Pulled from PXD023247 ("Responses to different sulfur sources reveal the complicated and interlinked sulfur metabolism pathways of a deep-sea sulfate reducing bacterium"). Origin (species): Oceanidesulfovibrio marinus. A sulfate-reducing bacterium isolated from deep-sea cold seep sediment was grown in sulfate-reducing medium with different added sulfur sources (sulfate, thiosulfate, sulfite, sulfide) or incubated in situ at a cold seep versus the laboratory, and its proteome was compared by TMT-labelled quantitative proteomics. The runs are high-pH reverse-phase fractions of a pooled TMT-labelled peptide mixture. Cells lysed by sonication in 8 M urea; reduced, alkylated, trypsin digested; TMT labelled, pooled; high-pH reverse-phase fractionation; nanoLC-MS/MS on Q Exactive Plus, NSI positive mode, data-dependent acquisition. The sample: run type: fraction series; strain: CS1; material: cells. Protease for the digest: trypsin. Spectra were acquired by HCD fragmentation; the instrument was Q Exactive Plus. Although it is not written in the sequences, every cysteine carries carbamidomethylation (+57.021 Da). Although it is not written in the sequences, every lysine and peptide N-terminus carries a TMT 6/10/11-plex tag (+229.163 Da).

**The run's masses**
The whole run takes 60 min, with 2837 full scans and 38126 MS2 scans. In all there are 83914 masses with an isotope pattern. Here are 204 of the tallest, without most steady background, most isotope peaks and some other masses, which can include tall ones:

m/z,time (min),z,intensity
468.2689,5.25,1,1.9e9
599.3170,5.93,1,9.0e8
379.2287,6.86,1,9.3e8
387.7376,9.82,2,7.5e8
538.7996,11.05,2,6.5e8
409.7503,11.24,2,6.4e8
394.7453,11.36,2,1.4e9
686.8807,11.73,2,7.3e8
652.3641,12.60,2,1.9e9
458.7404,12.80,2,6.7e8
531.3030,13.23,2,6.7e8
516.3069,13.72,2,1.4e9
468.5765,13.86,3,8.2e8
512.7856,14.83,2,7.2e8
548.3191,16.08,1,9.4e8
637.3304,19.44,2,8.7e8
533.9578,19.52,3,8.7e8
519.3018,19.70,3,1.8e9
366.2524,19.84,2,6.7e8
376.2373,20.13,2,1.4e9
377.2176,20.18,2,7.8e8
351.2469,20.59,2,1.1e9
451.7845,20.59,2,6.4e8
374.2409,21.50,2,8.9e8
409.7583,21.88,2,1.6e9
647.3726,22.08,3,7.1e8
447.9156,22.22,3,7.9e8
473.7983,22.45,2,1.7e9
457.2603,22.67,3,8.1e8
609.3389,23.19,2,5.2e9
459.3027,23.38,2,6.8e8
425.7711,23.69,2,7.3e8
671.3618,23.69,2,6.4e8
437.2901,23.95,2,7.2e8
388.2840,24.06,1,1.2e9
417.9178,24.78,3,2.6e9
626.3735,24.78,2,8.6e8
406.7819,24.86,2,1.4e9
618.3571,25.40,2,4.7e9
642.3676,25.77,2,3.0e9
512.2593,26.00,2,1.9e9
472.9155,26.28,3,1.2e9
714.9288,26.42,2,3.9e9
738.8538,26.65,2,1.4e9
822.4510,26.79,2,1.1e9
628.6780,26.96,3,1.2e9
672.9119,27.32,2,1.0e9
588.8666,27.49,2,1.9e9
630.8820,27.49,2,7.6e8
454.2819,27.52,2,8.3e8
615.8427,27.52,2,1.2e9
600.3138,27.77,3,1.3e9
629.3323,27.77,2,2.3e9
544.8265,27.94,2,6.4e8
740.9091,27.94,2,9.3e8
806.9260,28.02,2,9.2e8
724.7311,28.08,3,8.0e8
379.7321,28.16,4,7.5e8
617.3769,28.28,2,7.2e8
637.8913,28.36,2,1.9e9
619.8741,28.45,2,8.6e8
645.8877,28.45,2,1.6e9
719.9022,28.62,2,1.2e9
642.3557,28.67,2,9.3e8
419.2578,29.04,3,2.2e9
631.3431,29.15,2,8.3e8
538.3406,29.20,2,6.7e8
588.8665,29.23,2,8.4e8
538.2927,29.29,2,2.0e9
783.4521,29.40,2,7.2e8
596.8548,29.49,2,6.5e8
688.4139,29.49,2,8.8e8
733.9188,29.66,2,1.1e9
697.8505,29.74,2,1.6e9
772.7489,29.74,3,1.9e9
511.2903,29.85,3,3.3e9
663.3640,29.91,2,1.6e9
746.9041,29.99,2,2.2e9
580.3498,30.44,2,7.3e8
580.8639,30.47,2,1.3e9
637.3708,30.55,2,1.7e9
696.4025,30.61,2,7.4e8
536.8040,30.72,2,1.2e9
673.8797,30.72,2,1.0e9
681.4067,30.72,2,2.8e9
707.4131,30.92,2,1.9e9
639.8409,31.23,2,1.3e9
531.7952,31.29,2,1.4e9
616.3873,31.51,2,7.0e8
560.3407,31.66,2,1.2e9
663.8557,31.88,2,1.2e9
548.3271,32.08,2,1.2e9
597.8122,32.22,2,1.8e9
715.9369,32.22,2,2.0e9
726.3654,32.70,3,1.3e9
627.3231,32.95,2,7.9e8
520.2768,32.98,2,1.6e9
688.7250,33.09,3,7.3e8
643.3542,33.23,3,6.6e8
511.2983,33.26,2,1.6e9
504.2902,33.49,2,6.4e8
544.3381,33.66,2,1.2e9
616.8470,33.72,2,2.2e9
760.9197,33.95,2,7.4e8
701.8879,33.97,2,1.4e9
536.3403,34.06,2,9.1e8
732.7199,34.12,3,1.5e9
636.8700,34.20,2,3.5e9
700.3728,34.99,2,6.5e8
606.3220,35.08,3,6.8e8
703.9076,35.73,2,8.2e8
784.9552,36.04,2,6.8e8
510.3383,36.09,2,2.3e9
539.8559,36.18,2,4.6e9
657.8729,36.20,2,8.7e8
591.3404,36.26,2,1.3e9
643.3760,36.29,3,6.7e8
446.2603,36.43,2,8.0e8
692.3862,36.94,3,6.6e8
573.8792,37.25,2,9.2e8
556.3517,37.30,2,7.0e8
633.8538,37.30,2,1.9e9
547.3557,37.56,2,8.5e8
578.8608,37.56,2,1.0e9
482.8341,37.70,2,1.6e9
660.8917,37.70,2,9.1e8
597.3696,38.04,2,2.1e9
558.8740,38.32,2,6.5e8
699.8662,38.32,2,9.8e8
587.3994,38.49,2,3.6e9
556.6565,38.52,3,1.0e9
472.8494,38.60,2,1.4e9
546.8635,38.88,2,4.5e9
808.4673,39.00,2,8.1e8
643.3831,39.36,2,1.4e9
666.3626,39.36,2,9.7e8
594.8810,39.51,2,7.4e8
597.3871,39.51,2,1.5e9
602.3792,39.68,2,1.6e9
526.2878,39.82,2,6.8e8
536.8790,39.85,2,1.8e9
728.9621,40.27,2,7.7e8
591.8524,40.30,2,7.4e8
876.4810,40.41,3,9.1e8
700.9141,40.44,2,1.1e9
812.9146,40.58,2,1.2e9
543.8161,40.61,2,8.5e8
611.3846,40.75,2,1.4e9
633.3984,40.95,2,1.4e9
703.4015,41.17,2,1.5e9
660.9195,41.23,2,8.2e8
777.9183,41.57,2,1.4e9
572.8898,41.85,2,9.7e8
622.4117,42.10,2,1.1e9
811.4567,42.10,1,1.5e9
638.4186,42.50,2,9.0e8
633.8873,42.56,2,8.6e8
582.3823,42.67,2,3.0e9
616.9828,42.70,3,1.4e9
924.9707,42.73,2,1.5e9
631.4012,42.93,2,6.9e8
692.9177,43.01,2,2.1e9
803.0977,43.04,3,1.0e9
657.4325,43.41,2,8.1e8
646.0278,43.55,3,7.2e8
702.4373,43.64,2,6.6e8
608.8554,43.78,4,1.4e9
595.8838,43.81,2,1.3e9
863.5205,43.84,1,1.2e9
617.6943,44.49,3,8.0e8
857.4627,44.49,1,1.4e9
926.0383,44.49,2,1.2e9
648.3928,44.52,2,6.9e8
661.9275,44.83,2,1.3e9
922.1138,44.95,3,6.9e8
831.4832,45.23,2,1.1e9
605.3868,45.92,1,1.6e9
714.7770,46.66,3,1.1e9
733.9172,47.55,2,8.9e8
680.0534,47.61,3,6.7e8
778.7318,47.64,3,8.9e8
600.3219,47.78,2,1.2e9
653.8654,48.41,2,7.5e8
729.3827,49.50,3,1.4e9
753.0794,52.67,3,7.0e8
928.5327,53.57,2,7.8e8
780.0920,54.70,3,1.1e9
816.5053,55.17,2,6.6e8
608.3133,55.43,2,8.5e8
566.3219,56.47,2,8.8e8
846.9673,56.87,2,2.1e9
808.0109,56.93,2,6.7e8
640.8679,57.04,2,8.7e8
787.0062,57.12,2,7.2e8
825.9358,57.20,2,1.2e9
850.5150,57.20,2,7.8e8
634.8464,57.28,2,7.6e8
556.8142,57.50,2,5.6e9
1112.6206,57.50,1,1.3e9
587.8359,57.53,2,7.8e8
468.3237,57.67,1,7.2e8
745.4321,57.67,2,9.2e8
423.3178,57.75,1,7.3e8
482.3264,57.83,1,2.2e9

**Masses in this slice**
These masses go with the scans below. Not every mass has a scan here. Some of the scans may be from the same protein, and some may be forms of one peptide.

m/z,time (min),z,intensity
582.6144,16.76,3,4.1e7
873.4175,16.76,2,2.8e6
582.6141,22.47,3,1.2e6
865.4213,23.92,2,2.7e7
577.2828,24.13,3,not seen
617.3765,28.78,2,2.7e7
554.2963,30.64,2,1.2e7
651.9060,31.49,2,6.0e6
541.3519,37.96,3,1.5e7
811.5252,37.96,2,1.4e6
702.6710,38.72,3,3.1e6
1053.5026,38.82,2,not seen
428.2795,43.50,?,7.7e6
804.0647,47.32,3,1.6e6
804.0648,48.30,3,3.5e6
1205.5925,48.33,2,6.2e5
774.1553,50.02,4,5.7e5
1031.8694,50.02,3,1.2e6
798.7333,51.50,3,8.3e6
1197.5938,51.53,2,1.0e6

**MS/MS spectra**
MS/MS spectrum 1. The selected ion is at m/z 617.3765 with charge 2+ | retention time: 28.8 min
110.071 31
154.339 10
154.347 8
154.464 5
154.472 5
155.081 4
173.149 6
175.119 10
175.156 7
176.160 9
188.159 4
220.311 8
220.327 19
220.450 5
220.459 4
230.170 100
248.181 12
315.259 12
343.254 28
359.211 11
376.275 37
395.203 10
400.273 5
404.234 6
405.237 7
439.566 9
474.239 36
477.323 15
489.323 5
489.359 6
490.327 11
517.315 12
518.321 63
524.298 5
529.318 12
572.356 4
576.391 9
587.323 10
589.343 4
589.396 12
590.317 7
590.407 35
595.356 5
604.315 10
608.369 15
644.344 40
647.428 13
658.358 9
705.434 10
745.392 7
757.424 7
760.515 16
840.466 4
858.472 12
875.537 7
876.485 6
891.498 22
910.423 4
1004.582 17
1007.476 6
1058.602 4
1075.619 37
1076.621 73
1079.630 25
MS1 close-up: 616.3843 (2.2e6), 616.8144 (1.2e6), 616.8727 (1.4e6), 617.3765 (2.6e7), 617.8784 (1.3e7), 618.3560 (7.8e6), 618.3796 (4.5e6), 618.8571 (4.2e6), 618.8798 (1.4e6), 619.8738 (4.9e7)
Annotation: 376.275 y1; 489.359 y2; 576.391 y3; 647.428 y4; 760.515 y5; 875.537 y6; 359.211 b1; 474.239 b2; 587.323 b3; 658.358 b4; 745.392 b5; 858.472 b6; 840.466 b6-H2O; 608.369 parent-H2O^2; 230.170 intact tag
Peptide: EDIASIK, probability 0.99
Protein: Cation-transporting P-type ATPase (DQK91_12815, A0A6P1ZFU5)

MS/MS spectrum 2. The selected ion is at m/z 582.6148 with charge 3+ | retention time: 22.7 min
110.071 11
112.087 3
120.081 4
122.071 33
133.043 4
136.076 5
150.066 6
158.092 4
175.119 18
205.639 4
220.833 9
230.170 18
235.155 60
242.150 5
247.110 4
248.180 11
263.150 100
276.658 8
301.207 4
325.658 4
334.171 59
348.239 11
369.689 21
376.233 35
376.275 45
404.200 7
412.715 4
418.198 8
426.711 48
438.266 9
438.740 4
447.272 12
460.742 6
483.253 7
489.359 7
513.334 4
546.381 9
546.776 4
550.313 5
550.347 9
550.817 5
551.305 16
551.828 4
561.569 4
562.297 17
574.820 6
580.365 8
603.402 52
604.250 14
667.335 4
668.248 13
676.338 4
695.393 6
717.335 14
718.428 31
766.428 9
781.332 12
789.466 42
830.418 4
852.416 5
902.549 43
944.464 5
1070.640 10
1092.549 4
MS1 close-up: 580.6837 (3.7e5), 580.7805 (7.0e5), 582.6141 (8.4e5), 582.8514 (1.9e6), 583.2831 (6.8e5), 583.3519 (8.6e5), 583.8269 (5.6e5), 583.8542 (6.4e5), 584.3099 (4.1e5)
Annotation: 175.119 y1; 668.248 y5; 781.332 y6; 301.207 b1; 438.266 b2; 276.658 b3^2; 667.335 b4; 334.171 b4^2; 369.689 b5^2; 852.416 b6; 426.711 b6^2; 483.253 b7^2; 158.092 y1-NH3; 604.250 y5-CH4SO; 717.335 y6-CH4SO; 830.418 y7-CH4SO; 944.464 y8-CH4SO; 325.658 b4-NH3^2; 418.198 b6-NH3^2; 110.071 imm(H); 112.087 imm(R-NH3); 133.043 imm(C(cam)); 230.170 intact tag
Peptide: AHNDANILCM[+15.9949]GER, probability 0.99
Protein: Ribose 5-phosphate isomerase B (rpiB, A0A6P1ZMN2)

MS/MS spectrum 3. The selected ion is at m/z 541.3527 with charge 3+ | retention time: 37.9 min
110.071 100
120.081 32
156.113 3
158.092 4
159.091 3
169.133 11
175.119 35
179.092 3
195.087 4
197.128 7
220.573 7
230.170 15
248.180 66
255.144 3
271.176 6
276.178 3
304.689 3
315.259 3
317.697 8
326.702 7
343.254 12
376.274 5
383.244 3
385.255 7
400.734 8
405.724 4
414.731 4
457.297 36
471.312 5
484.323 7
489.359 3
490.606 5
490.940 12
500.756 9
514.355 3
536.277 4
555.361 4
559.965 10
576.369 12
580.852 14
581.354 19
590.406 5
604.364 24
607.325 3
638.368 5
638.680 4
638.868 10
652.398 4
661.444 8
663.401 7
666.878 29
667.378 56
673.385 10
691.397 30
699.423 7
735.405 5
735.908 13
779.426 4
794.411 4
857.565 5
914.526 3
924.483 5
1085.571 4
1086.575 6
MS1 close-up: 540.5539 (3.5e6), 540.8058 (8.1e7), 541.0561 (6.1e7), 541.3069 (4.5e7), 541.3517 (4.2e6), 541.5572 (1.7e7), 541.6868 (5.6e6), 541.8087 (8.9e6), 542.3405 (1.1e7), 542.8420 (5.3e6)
Annotation: 376.274 y1; 489.359 y2; 590.406 y3; 661.444 y4; 857.565 y6; 343.254 b1; 276.178 b3^2; 652.398 b4; 326.702 b4^2; 383.244 b5^2; 317.697 b4-H2O^2; 315.259 a1; 110.071 imm(H); 230.170 intact tag
Peptide: LAHTLPVATLK, probability 0.99
Protein: Probable membrane transporter protein (E8L03_04105, A0ABX6NEY6)

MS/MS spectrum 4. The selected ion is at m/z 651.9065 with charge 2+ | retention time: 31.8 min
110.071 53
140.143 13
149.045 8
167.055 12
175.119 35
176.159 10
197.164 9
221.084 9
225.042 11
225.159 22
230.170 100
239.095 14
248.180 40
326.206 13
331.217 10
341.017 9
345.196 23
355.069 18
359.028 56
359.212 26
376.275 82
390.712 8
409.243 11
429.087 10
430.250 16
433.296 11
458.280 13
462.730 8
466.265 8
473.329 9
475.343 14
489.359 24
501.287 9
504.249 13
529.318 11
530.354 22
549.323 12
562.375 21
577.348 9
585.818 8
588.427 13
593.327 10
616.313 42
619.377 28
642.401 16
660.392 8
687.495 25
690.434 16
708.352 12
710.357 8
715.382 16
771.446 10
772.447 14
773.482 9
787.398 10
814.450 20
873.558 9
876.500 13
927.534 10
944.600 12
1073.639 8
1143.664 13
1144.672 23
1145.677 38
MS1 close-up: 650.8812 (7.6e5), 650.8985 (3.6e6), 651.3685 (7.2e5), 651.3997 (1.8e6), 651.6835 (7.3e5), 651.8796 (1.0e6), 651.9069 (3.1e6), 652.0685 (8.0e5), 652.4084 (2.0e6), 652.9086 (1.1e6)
Annotation: 376.275 y1; 489.359 y2; 588.427 y3; 687.495 y4; 873.558 y6; 944.600 y7; 359.212 b1; 430.250 b2; 501.287 b3; 616.313 b4; 715.382 b5; 814.450 b6; 927.534 b7; 331.217 a1; 230.170 intact tag
Peptide: EAADVVLK, probability 0.99
Protein: Cation-transporting P-type ATPase (DQK91_12815, A0A6P1ZFU5)

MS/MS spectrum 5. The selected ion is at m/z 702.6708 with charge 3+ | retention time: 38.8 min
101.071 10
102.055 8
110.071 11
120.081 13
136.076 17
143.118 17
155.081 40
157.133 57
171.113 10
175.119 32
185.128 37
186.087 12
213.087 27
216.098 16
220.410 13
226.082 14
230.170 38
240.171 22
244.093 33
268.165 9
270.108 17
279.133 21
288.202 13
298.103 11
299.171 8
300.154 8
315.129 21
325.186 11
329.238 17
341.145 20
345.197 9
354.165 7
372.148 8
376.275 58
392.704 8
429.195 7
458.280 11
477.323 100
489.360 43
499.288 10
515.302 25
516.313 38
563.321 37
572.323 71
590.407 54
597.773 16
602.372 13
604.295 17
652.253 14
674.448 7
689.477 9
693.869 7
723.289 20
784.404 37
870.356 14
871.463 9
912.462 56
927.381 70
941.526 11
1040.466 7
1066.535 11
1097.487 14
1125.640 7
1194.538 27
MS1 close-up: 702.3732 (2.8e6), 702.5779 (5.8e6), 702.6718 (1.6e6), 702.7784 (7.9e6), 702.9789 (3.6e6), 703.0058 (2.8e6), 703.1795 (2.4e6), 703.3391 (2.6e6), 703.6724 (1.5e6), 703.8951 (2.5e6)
Annotation: 175.119 y1; 652.253 y5; 723.289 y6; 870.356 y7; 927.381 y8; 1040.466 y9; 1097.487 y10; 1194.538 y11; 597.773 y11^2; 345.197 b1; 458.280 b2; 515.302 b3; 572.323 b4; 784.404 b6; 912.462 b7; 1066.535 b9; 268.165 int PGI; 270.108 int GPD; 325.186 int LGGP; 341.145 int PDQ; 101.071 imm(Q); 102.055 imm(E); 120.081 imm(F); 230.170 intact tag
Peptide: DLGGPDQPGIGFACGMER, probability 0.99
Protein: Histidine--tRNA ligase (hisS, A0ABX6NHJ6)

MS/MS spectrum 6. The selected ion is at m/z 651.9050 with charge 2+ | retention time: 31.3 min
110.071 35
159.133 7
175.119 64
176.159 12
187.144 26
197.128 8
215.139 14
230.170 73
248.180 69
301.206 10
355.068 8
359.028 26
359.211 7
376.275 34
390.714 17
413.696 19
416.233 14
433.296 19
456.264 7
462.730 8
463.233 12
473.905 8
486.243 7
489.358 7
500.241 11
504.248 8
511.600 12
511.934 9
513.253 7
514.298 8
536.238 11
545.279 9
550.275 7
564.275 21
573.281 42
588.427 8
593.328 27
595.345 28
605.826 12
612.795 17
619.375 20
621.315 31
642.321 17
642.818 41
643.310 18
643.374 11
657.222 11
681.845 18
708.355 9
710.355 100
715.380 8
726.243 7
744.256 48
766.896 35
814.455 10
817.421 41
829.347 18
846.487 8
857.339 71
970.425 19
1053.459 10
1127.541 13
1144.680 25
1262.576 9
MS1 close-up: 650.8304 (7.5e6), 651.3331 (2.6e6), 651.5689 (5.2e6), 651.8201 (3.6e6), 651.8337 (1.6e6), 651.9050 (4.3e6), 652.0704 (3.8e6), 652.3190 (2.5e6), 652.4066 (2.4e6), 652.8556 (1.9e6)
Same precursor as scan 4. Recurring here: scan 4's b1, b5, b6, y1, y2 and y3.
Annotation: 376.275 y1; 489.358 y2; 588.427 y3; 359.211 b1; 715.380 b5; 814.455 b6; 230.170 intact tag
Peptide: EAADVVLK, probability 0.90
Protein: Cation-transporting P-type ATPase (DQK91_12815, A0A6P1ZFU5)

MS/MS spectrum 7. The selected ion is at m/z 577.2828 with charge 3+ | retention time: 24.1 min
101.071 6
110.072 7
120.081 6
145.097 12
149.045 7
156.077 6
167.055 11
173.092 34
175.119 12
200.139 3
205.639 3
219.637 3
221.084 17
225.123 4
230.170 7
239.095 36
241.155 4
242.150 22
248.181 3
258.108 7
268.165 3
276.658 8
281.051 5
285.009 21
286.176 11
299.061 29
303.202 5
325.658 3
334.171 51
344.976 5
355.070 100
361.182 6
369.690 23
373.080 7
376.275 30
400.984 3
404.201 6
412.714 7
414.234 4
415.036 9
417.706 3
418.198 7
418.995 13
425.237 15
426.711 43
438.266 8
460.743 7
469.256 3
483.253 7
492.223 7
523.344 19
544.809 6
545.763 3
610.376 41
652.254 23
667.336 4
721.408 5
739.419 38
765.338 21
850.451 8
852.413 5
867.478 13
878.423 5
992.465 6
Relative to scan 2, the neutral mass is about 16.00 Da lighter. Recurring here: scan 2's b3^2, b4, b4^2, b5^2, b6, b6^2, b7^2 and y1. Moved by the same mass: that scan's y5 to 652.254, y6 to 765.338.
Annotation: 175.119 y1; 361.182 y3; 492.223 y4; 652.254 y5; 765.338 y6; 878.423 y7; 992.465 y8; 438.266 b2; 219.637 b2^2; 276.658 b3^2; 667.336 b4; 334.171 b4^2; 369.690 b5^2; 852.413 b6; 426.711 b6^2; 483.253 b7^2; 325.658 b4-NH3^2; 417.706 b6-H2O^2; 418.198 b6-NH3^2; 110.072 imm(H); 230.170 intact tag
Peptide: AHNDANILCMGER, probability 0.99
Protein: Ribose 5-phosphate isomerase B (rpiB, A0A6P1ZMN2)

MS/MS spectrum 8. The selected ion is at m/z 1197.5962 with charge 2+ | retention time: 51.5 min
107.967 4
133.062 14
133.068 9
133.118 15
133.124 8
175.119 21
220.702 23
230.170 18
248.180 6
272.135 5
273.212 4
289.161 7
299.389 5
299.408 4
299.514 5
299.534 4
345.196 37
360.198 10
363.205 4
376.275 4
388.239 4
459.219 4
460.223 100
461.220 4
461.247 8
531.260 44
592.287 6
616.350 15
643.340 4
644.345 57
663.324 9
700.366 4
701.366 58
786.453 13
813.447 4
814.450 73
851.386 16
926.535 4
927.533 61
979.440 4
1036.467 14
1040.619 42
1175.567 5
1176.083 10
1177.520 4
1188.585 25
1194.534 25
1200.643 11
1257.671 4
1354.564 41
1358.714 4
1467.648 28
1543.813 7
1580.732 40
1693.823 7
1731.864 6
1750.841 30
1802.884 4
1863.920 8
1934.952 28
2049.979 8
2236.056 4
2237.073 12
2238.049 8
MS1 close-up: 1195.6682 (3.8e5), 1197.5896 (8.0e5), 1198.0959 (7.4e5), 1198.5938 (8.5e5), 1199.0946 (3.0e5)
Annotation: 175.119 y1; 289.161 y2; 360.198 y3; 461.247 y4; 592.287 y5; 663.324 y6; 851.386 y8; 979.440 y9; 1036.467 y10; 1194.534 y12; 1354.564 y13; 1467.648 y14; 1580.732 y15; 1693.823 y16; 1750.841 y17; 1863.920 y18; 1934.952 y19; 2049.979 y20; 345.196 b1; 460.223 b2; 531.260 b3; 644.345 b4; 701.366 b5; 814.450 b6; 927.533 b7; 1040.619 b8; 1200.643 b9; 1257.671 b10; 1358.714 b11; 1731.864 b15; 1802.884 b16; 272.135 y2-NH3; 616.350 a4; 786.453 a6; 1188.585 parent-H2O^2; 230.170 intact tag
Peptide: DDALGILICGTGQGMAMTANR, probability 0.99
Protein: Ribose 5-phosphate isomerase B (rpiB, A0A6P1ZMN2)

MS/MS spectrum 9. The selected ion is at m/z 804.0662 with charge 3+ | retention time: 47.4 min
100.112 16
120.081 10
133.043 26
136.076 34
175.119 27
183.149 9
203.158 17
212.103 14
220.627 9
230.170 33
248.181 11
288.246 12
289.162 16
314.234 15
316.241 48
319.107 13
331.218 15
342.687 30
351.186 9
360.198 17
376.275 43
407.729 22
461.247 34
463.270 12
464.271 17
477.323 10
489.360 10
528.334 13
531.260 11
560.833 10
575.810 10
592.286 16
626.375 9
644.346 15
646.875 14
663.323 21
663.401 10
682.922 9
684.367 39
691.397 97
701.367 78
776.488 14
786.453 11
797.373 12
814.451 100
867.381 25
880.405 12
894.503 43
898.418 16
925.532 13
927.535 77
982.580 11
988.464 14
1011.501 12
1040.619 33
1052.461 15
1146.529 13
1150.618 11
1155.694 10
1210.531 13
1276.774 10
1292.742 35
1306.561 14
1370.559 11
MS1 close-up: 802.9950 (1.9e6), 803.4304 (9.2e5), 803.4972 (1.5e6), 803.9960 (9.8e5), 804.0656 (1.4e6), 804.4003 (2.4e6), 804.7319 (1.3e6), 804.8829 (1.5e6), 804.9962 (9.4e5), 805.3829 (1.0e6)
Relative to scan 8, this peptide measures about 16.00 Da heavier. Shared peaks include scan 8's b7, b8, y1, y2, y3, y4, y5 and y6. Moved by the same mass: that scan's y8 to 867.381, y10 to 1052.461, y12 to 1210.531, y13 to 1370.559.
Annotation: 175.119 y1; 289.162 y2; 360.198 y3; 461.247 y4; 592.286 y5; 663.323 y6; 867.381 y8; 1052.461 y10; 1210.531 y12; 1370.559 y13; 531.260 b3; 644.346 b4; 701.367 b5; 814.451 b6; 927.535 b7; 1040.619 b8; 988.464 y10-CH4SO; 1146.529 y12-CH4SO; 1306.561 y13-CH4SO; 786.453 a6; 319.107 int CGT; 133.043 imm(C(cam)); 230.170 intact tag
Peptide: DDALGILICGTGQGM[+15.9949]AMTANR, probability 0.99
Protein: Ribose 5-phosphate isomerase B (rpiB, A0A6P1ZMN2)
Probable co-eluting peptide: EMSGYTIYDNTSNNTECLPLPPDSLR [z=4] - 684.367 y6; 797.373 b5; 894.503 y8; 898.418 b6; 1011.501 b7

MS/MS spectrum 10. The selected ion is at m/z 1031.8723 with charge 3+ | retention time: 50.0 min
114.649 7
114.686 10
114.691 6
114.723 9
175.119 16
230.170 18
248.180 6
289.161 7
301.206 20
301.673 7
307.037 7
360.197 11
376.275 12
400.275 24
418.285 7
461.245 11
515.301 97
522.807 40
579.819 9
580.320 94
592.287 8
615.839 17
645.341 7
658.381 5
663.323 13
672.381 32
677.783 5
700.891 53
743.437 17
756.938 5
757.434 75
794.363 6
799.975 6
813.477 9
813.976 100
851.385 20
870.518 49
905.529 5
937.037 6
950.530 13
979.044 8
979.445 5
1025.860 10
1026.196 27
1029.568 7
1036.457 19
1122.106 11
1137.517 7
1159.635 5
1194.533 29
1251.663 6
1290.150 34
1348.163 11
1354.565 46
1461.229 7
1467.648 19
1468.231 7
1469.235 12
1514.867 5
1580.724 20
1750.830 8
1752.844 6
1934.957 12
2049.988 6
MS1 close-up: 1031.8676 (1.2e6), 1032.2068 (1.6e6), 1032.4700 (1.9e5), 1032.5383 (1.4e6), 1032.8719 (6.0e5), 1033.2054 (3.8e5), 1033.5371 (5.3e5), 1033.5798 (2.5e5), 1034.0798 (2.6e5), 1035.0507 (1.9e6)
Compared with scan 8, the neutral mass is about 699.42 Da heavier. Recurring here: scan 8's y10, y12, y13, y14, y15, y17, y19 and y20. Shifted by that mass: that scan's b2 to 1159.635 (b7 here).
Annotation: 175.119 y1; 289.161 y2; 360.197 y3; 461.245 y4; 592.287 y5; 663.323 y6; 794.363 y7; 851.385 y8; 979.445 y9; 1036.457 y10; 1137.517 y11; 1194.533 y12; 1354.565 y13; 677.783 y13^2; 1467.648 y14; 1580.724 y15; 1750.830 y17; 1934.957 y19; 2049.988 y20; 1290.150 y23^2; 301.206 b1; 400.275 b2; 515.301 b3; 522.807 b6^2; 1159.635 b7; 580.320 b7^2; 615.839 b8^2; 672.381 b9^2; 700.891 b10^2; 757.434 b11^2; 813.976 b12^2; 870.518 b13^2; 950.530 b14^2; 979.044 b15^2; 1029.568 b16^2; 1122.106 b18^2; 1251.663 b21^2; 1025.860 parent-H2O^3; 1026.196 parent-NH3^3; 645.341 int N[+0.9840]GKD; 230.170 intact tag
Peptide: AVN[+0.9840]GKDDALGILICGTGQGMAMTANR, probability 0.99
Protein: Ribose 5-phosphate isomerase B (rpiB, A0A6P1ZMN2)

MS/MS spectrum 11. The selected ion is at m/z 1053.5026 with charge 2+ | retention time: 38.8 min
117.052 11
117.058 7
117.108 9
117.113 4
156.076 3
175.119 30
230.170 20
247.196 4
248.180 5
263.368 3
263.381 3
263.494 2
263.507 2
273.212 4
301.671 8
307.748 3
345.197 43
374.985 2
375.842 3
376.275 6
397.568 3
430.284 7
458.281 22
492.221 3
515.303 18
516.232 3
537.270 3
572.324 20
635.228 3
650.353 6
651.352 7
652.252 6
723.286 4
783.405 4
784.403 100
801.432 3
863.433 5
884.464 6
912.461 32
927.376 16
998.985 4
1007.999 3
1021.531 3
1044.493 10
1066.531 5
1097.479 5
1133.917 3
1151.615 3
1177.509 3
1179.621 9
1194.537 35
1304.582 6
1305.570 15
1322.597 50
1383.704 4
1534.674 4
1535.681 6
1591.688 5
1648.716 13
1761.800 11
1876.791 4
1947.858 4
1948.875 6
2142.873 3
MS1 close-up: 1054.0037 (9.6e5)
Same neutral mass as scan 5, at another charge and at about the same time. Recurring here: scan 5's b7, b9, y1, y5, y6, y8, y10 and y11.
Annotation: 175.119 y1; 492.221 y4; 652.252 y5; 723.286 y6; 927.376 y8; 1097.479 y10; 1194.537 y11; 1322.597 y12; 1534.674 y14; 1591.688 y15; 1648.716 y16; 1761.800 y17; 345.197 b1; 458.281 b2; 515.303 b3; 572.324 b4; 784.403 b6; 912.461 b7; 1066.531 b9; 1179.621 b10; 1383.704 b12; 635.228 y5-NH3; 1177.509 y11-NH3; 1304.582 y12-H2O; 1305.570 y12-NH3; 430.284 a2; 884.464 a7; 1151.615 a10; 1044.493 parent-H2O^2; 230.170 intact tag; 1535.681 y14 M+1
Peptide: DLGGPDQPGIGFACGMER, probability 0.99
Protein: Histidine--tRNA ligase (hisS, A0ABX6NHJ6)

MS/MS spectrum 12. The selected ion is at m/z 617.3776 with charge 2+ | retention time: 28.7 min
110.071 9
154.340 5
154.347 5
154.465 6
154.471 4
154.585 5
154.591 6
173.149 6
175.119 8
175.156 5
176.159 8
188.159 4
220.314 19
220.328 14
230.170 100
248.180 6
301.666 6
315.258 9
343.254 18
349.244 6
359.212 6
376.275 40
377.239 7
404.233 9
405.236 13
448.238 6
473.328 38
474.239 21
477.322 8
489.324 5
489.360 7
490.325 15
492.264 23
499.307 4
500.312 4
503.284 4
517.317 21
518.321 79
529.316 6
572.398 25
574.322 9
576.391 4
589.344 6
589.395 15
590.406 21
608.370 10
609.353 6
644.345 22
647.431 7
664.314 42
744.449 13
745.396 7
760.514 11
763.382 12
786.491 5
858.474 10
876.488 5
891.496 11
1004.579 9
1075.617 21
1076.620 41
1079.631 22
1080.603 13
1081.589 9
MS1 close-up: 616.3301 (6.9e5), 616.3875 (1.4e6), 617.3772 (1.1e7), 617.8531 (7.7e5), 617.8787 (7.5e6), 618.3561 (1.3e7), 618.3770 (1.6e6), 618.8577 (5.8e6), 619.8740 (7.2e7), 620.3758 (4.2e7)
Same precursor as scan 1 and at about the same time. Recurring here: scan 1's b2, b5, b6, y1, y2, y3, y4 and y5.
Annotation: 376.275 y1; 489.360 y2; 576.391 y3; 647.431 y4; 760.514 y5; 359.212 b1; 474.239 b2; 745.396 b5; 858.474 b6; 608.370 parent-H2O^2; 230.170 intact tag
Peptide: EDIASIK, probability 0.90
Protein: Cation-transporting P-type ATPase (DQK91_12815, A0A6P1ZFU5)
Probable co-eluting peptide: FDGDVPK [z=2] - 473.328 y2; 492.264 b2; 572.398 y3; 664.314 b4; 744.449 y5; 763.382 b5

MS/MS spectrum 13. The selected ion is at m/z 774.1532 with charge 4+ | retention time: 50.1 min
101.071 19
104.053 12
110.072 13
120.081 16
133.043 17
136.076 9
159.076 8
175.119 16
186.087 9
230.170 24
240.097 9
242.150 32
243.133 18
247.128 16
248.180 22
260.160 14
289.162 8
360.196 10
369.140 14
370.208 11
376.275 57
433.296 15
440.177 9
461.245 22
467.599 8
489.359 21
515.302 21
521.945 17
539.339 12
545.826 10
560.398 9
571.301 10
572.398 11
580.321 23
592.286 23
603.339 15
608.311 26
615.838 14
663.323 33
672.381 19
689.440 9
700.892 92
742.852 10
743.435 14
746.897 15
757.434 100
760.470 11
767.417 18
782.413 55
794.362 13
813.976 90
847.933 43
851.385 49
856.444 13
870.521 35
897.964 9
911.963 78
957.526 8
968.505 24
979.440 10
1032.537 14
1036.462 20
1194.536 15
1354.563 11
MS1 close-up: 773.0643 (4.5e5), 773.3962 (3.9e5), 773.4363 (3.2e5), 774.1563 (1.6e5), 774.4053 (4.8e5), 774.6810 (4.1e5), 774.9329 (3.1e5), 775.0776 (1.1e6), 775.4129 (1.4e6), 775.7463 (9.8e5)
Same neutral mass as scan 10, at another charge and at about the same time. Shared peaks include that scan's y5, y6, y7, y8, y9, y10, y12 and y13.
Annotation: 175.119 y1; 289.162 y2; 360.196 y3; 461.245 y4; 592.286 y5; 663.323 y6; 794.362 y7; 851.385 y8; 979.440 y9; 1036.462 y10; 1194.536 y12; 1354.563 y13; 515.302 b3; 580.321 b7^2; 615.838 b8^2; 672.381 b9^2; 700.892 b10^2; 757.434 b11^2; 813.976 b12^2; 870.521 b13^2; 159.076 int GT; 186.087 int GQ; 242.150 int ALG; 101.071 imm(Q); 104.053 imm(M); 133.043 imm(C(cam)); 230.170 intact tag
Peptide: AVN[+0.9840]GKDDALGILICGTGQGMAMTANR, probability 0.95
Protein: Ribose 5-phosphate isomerase B (rpiB, A0A6P1ZMN2)

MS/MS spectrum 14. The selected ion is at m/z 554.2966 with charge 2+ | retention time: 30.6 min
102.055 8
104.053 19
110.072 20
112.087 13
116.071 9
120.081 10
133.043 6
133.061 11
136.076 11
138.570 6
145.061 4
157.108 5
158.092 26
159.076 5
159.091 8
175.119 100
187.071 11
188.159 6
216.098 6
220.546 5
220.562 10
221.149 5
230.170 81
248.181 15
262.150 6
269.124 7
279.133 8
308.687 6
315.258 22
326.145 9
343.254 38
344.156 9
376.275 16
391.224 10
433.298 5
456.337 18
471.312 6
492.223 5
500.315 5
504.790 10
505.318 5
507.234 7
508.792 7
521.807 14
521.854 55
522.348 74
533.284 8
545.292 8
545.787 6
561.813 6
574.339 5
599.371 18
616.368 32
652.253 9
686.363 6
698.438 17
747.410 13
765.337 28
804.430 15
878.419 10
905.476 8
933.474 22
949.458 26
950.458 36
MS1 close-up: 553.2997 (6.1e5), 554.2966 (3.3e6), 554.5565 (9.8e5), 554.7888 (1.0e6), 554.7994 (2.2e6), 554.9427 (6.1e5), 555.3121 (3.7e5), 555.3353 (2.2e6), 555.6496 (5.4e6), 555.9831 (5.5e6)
Relative to scan 7, this peptide measures about 622.25 Da lighter. The peaks in common include that scan's y1, y4, y5 and y6.
Annotation: 175.119 y1; 492.223 y4; 652.253 y5; 765.337 y6; 343.254 b1; 456.337 b2; 616.368 b3; 747.410 b4; 804.430 b5; 933.474 b6; 157.108 y1-H2O; 158.092 y1-NH3; 344.156 y3-NH3; 315.258 a1; 905.476 a6; 545.292 parent-H2O^2; 545.787 parent-NH3^2; 102.055 imm(E); 104.053 imm(M); 112.087 imm(R-NH3); 133.043 imm(C(cam)); 230.170 intact tag
Peptide: ILCMGER, probability 0.99
Protein: Ribose 5-phosphate isomerase B (rpiB, A0A6P1ZMN2)

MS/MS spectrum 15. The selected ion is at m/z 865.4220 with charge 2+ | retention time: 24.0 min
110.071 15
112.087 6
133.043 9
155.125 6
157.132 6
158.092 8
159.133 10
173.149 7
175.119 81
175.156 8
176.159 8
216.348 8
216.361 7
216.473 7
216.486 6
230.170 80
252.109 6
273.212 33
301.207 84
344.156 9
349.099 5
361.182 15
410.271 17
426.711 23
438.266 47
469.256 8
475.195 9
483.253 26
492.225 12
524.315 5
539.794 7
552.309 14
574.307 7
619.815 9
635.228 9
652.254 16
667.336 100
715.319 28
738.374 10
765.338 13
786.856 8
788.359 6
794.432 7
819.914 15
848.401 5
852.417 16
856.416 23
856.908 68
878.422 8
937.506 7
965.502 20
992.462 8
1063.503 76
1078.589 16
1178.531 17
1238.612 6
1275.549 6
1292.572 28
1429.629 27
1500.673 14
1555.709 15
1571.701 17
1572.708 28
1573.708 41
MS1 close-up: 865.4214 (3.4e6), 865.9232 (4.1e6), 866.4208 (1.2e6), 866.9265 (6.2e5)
Same neutral mass as scan 7, in a different charge state and at about the same time. Recurring here: scan 7's b7^2, y1, y3, y4, y5, y6, y7 and y8.
Annotation: 175.119 y1; 361.182 y3; 492.225 y4; 652.254 y5; 765.338 y6; 878.422 y7; 992.462 y8; 1063.503 y9; 1178.531 y10; 1292.572 y11; 1429.629 y12; 715.319 y12^2; 301.207 b1; 438.266 b2; 552.309 b3; 667.336 b4; 738.374 b5; 852.417 b6; 426.711 b6^2; 965.502 b7; 483.253 b7^2; 1078.589 b8; 539.794 b8^2; 1238.612 b9; 619.815 b9^2; 1555.709 b12; 158.092 y1-NH3; 344.156 y3-NH3; 475.195 y4-NH3; 635.228 y5-NH3; 1275.549 y11-NH3; 273.212 a1; 410.271 a2; 524.315 a3; 937.506 a7; 856.416 parent-H2O^2; 856.908 parent-NH3^2; 252.109 int HN; 349.099 int CMG; 110.071 imm(H); 112.087 imm(R-NH3); 133.043 imm(C(cam)); 230.170 intact tag
Peptide: AHNDANILCMGER, probability 0.99
Protein: Ribose 5-phosphate isomerase B (rpiB, A0A6P1ZMN2)

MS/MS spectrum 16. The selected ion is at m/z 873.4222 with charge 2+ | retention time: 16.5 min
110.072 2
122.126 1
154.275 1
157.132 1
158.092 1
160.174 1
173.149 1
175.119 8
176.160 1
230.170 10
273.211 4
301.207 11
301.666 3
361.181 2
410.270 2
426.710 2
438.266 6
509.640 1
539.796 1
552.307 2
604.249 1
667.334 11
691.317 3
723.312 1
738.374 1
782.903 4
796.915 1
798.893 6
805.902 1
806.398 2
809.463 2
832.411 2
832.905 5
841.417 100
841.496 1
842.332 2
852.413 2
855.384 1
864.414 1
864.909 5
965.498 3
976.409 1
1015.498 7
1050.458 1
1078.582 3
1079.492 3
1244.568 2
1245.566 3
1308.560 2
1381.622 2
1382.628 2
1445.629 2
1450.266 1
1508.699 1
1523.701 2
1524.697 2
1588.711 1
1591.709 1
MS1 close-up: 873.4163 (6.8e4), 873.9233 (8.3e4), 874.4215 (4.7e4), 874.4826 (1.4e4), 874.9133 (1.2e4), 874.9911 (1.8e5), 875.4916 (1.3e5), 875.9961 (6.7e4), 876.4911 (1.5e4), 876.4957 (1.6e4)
The same neutral mass as scan 2, in a different charge state, but 6 min earlier. Shared peaks include scan 2's b1, b2, b4, b6, b6^2 and y1.
Annotation: 175.119 y1; 361.181 y3; 1079.492 y9; 1308.560 y11; 1445.629 y12; 723.312 y12^2; 301.207 b1; 438.266 b2; 552.307 b3; 667.334 b4; 738.374 b5; 852.413 b6; 426.710 b6^2; 965.498 b7; 1078.582 b8; 539.796 b8^2; 158.092 y1-NH3; 604.249 y5-CH4SO; 1015.498 y9-CH4SO; 1244.568 y11-CH4SO; 1381.622 y12-CH4SO; 691.317 y12-CH4SO^2; 273.211 a1; 410.270 a2; 841.417 parent-CH4SO^2; 864.414 parent-H2O^2; 864.909 parent-NH3^2; 110.072 imm(H); 230.170 intact tag; 1245.566 y11-CH4SO M+1; 1382.628 y12-CH4SO M+1
Peptide: AHNDANILCM[+15.9949]GER, probability 0.99
Protein: Ribose 5-phosphate isomerase B (rpiB, A0A6P1ZMN2)

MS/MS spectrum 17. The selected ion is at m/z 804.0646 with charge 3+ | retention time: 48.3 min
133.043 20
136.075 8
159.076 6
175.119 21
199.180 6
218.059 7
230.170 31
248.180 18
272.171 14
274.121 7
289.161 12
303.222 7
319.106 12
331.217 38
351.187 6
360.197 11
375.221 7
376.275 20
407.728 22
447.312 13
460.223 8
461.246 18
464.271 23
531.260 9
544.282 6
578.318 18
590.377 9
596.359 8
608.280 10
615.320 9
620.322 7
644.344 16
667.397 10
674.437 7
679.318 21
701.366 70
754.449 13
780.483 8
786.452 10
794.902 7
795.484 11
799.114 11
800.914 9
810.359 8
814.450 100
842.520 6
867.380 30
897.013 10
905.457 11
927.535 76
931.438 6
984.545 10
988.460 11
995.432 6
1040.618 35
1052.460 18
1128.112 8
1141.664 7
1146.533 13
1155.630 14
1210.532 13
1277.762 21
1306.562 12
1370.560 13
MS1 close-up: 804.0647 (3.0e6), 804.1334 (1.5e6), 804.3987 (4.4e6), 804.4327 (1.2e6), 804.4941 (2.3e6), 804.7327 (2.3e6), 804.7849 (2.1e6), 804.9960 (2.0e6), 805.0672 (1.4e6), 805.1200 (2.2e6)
The same precursor as scan 9. A modification may sit on another residue here, which would move the fragments between the two sites. The peaks in common include scan 9's y1, y2, y3, y4, y8, y10, y12 and y13.
Annotation: 175.119 y1; 289.161 y2; 360.197 y3; 461.246 y4; 608.280 y5; 679.318 y6; 810.359 y7; 867.380 y8; 995.432 y9; 1052.460 y10; 1210.532 y12; 1370.560 y13; 460.223 b2; 531.260 b3; 644.344 b4; 701.366 b5; 814.450 b6; 927.535 b7; 1040.618 b8; 544.282 y5-CH4SO; 615.320 y6-CH4SO; 931.438 y9-CH4SO; 988.460 y10-CH4SO; 1146.533 y12-CH4SO; 1306.562 y13-CH4SO; 786.452 a6; 159.076 int GT; 218.059 int CG; 274.121 int IC; 319.106 int CGT; 133.043 imm(C(cam)); 230.170 intact tag
Peptide: DDALGILICGTGQGMAM[+15.9949]TANR, probability 0.99
Protein: Ribose 5-phosphate isomerase B (rpiB, A0A6P1ZMN2)

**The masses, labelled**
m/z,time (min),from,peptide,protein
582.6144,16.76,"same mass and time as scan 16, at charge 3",AHNDANILCM[+15.9949]GER,rpiB
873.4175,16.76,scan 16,AHNDANILCM[+15.9949]GER,rpiB
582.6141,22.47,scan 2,AHNDANILCM[+15.9949]GER,rpiB
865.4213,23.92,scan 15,AHNDANILCMGER,rpiB
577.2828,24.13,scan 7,AHNDANILCMGER,rpiB
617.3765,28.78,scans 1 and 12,EDIASIK,Cation-transporting P-type ATPase (A0A6P1ZFU5)
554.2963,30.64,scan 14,ILCMGER,rpiB
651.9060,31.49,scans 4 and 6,EAADVVLK,Cation-transporting P-type ATPase (A0A6P1ZFU5)
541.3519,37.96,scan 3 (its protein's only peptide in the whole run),LAHTLPVATLK,Probable membrane transporter protein (A0ABX6NEY6) (rests on one peptide)
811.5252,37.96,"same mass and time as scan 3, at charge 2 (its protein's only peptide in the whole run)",LAHTLPVATLK,Probable membrane transporter protein (A0ABX6NEY6) (rests on one peptide)
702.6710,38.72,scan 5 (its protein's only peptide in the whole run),DLGGPDQPGIGFACGMER,hisS (rests on one peptide)
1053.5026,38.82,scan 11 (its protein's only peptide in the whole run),DLGGPDQPGIGFACGMER,hisS (rests on one peptide)
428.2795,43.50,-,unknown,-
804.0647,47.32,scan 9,DDALGILICGTGQGM[+15.9949]AMTANR,rpiB
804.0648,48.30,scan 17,DDALGILICGTGQGMAM[+15.9949]TANR,rpiB
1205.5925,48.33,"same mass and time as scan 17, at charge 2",DDALGILICGTGQGMAM[+15.9949]TANR,rpiB
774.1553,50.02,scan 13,AVN[+0.9840]GKDDALGILICGTGQGMAMTANR,rpiB
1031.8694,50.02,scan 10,AVN[+0.9840]GKDDALGILICGTGQGMAMTANR,rpiB
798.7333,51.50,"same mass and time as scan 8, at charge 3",DDALGILICGTGQGMAMTANR,rpiB
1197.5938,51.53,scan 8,DDALGILICGTGQGMAMTANR,rpiB

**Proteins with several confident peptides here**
- Scans 1, 4, 6 and 12: 2 peptides of Cation-transporting P-type ATPase (DQK91_12815, A0A6P1ZFU5). These scans cover residues 357-363 and 665-672 of its 900 residues.
- Scans 2, 7, 8, 9, 10, 13, 14, 15, 16 and 17: 4 peptides of Ribose 5-phosphate isomerase B (rpiB, A0A6P1ZMN2). These scans cover residues 59-84 and 104-116 of its 155 residues.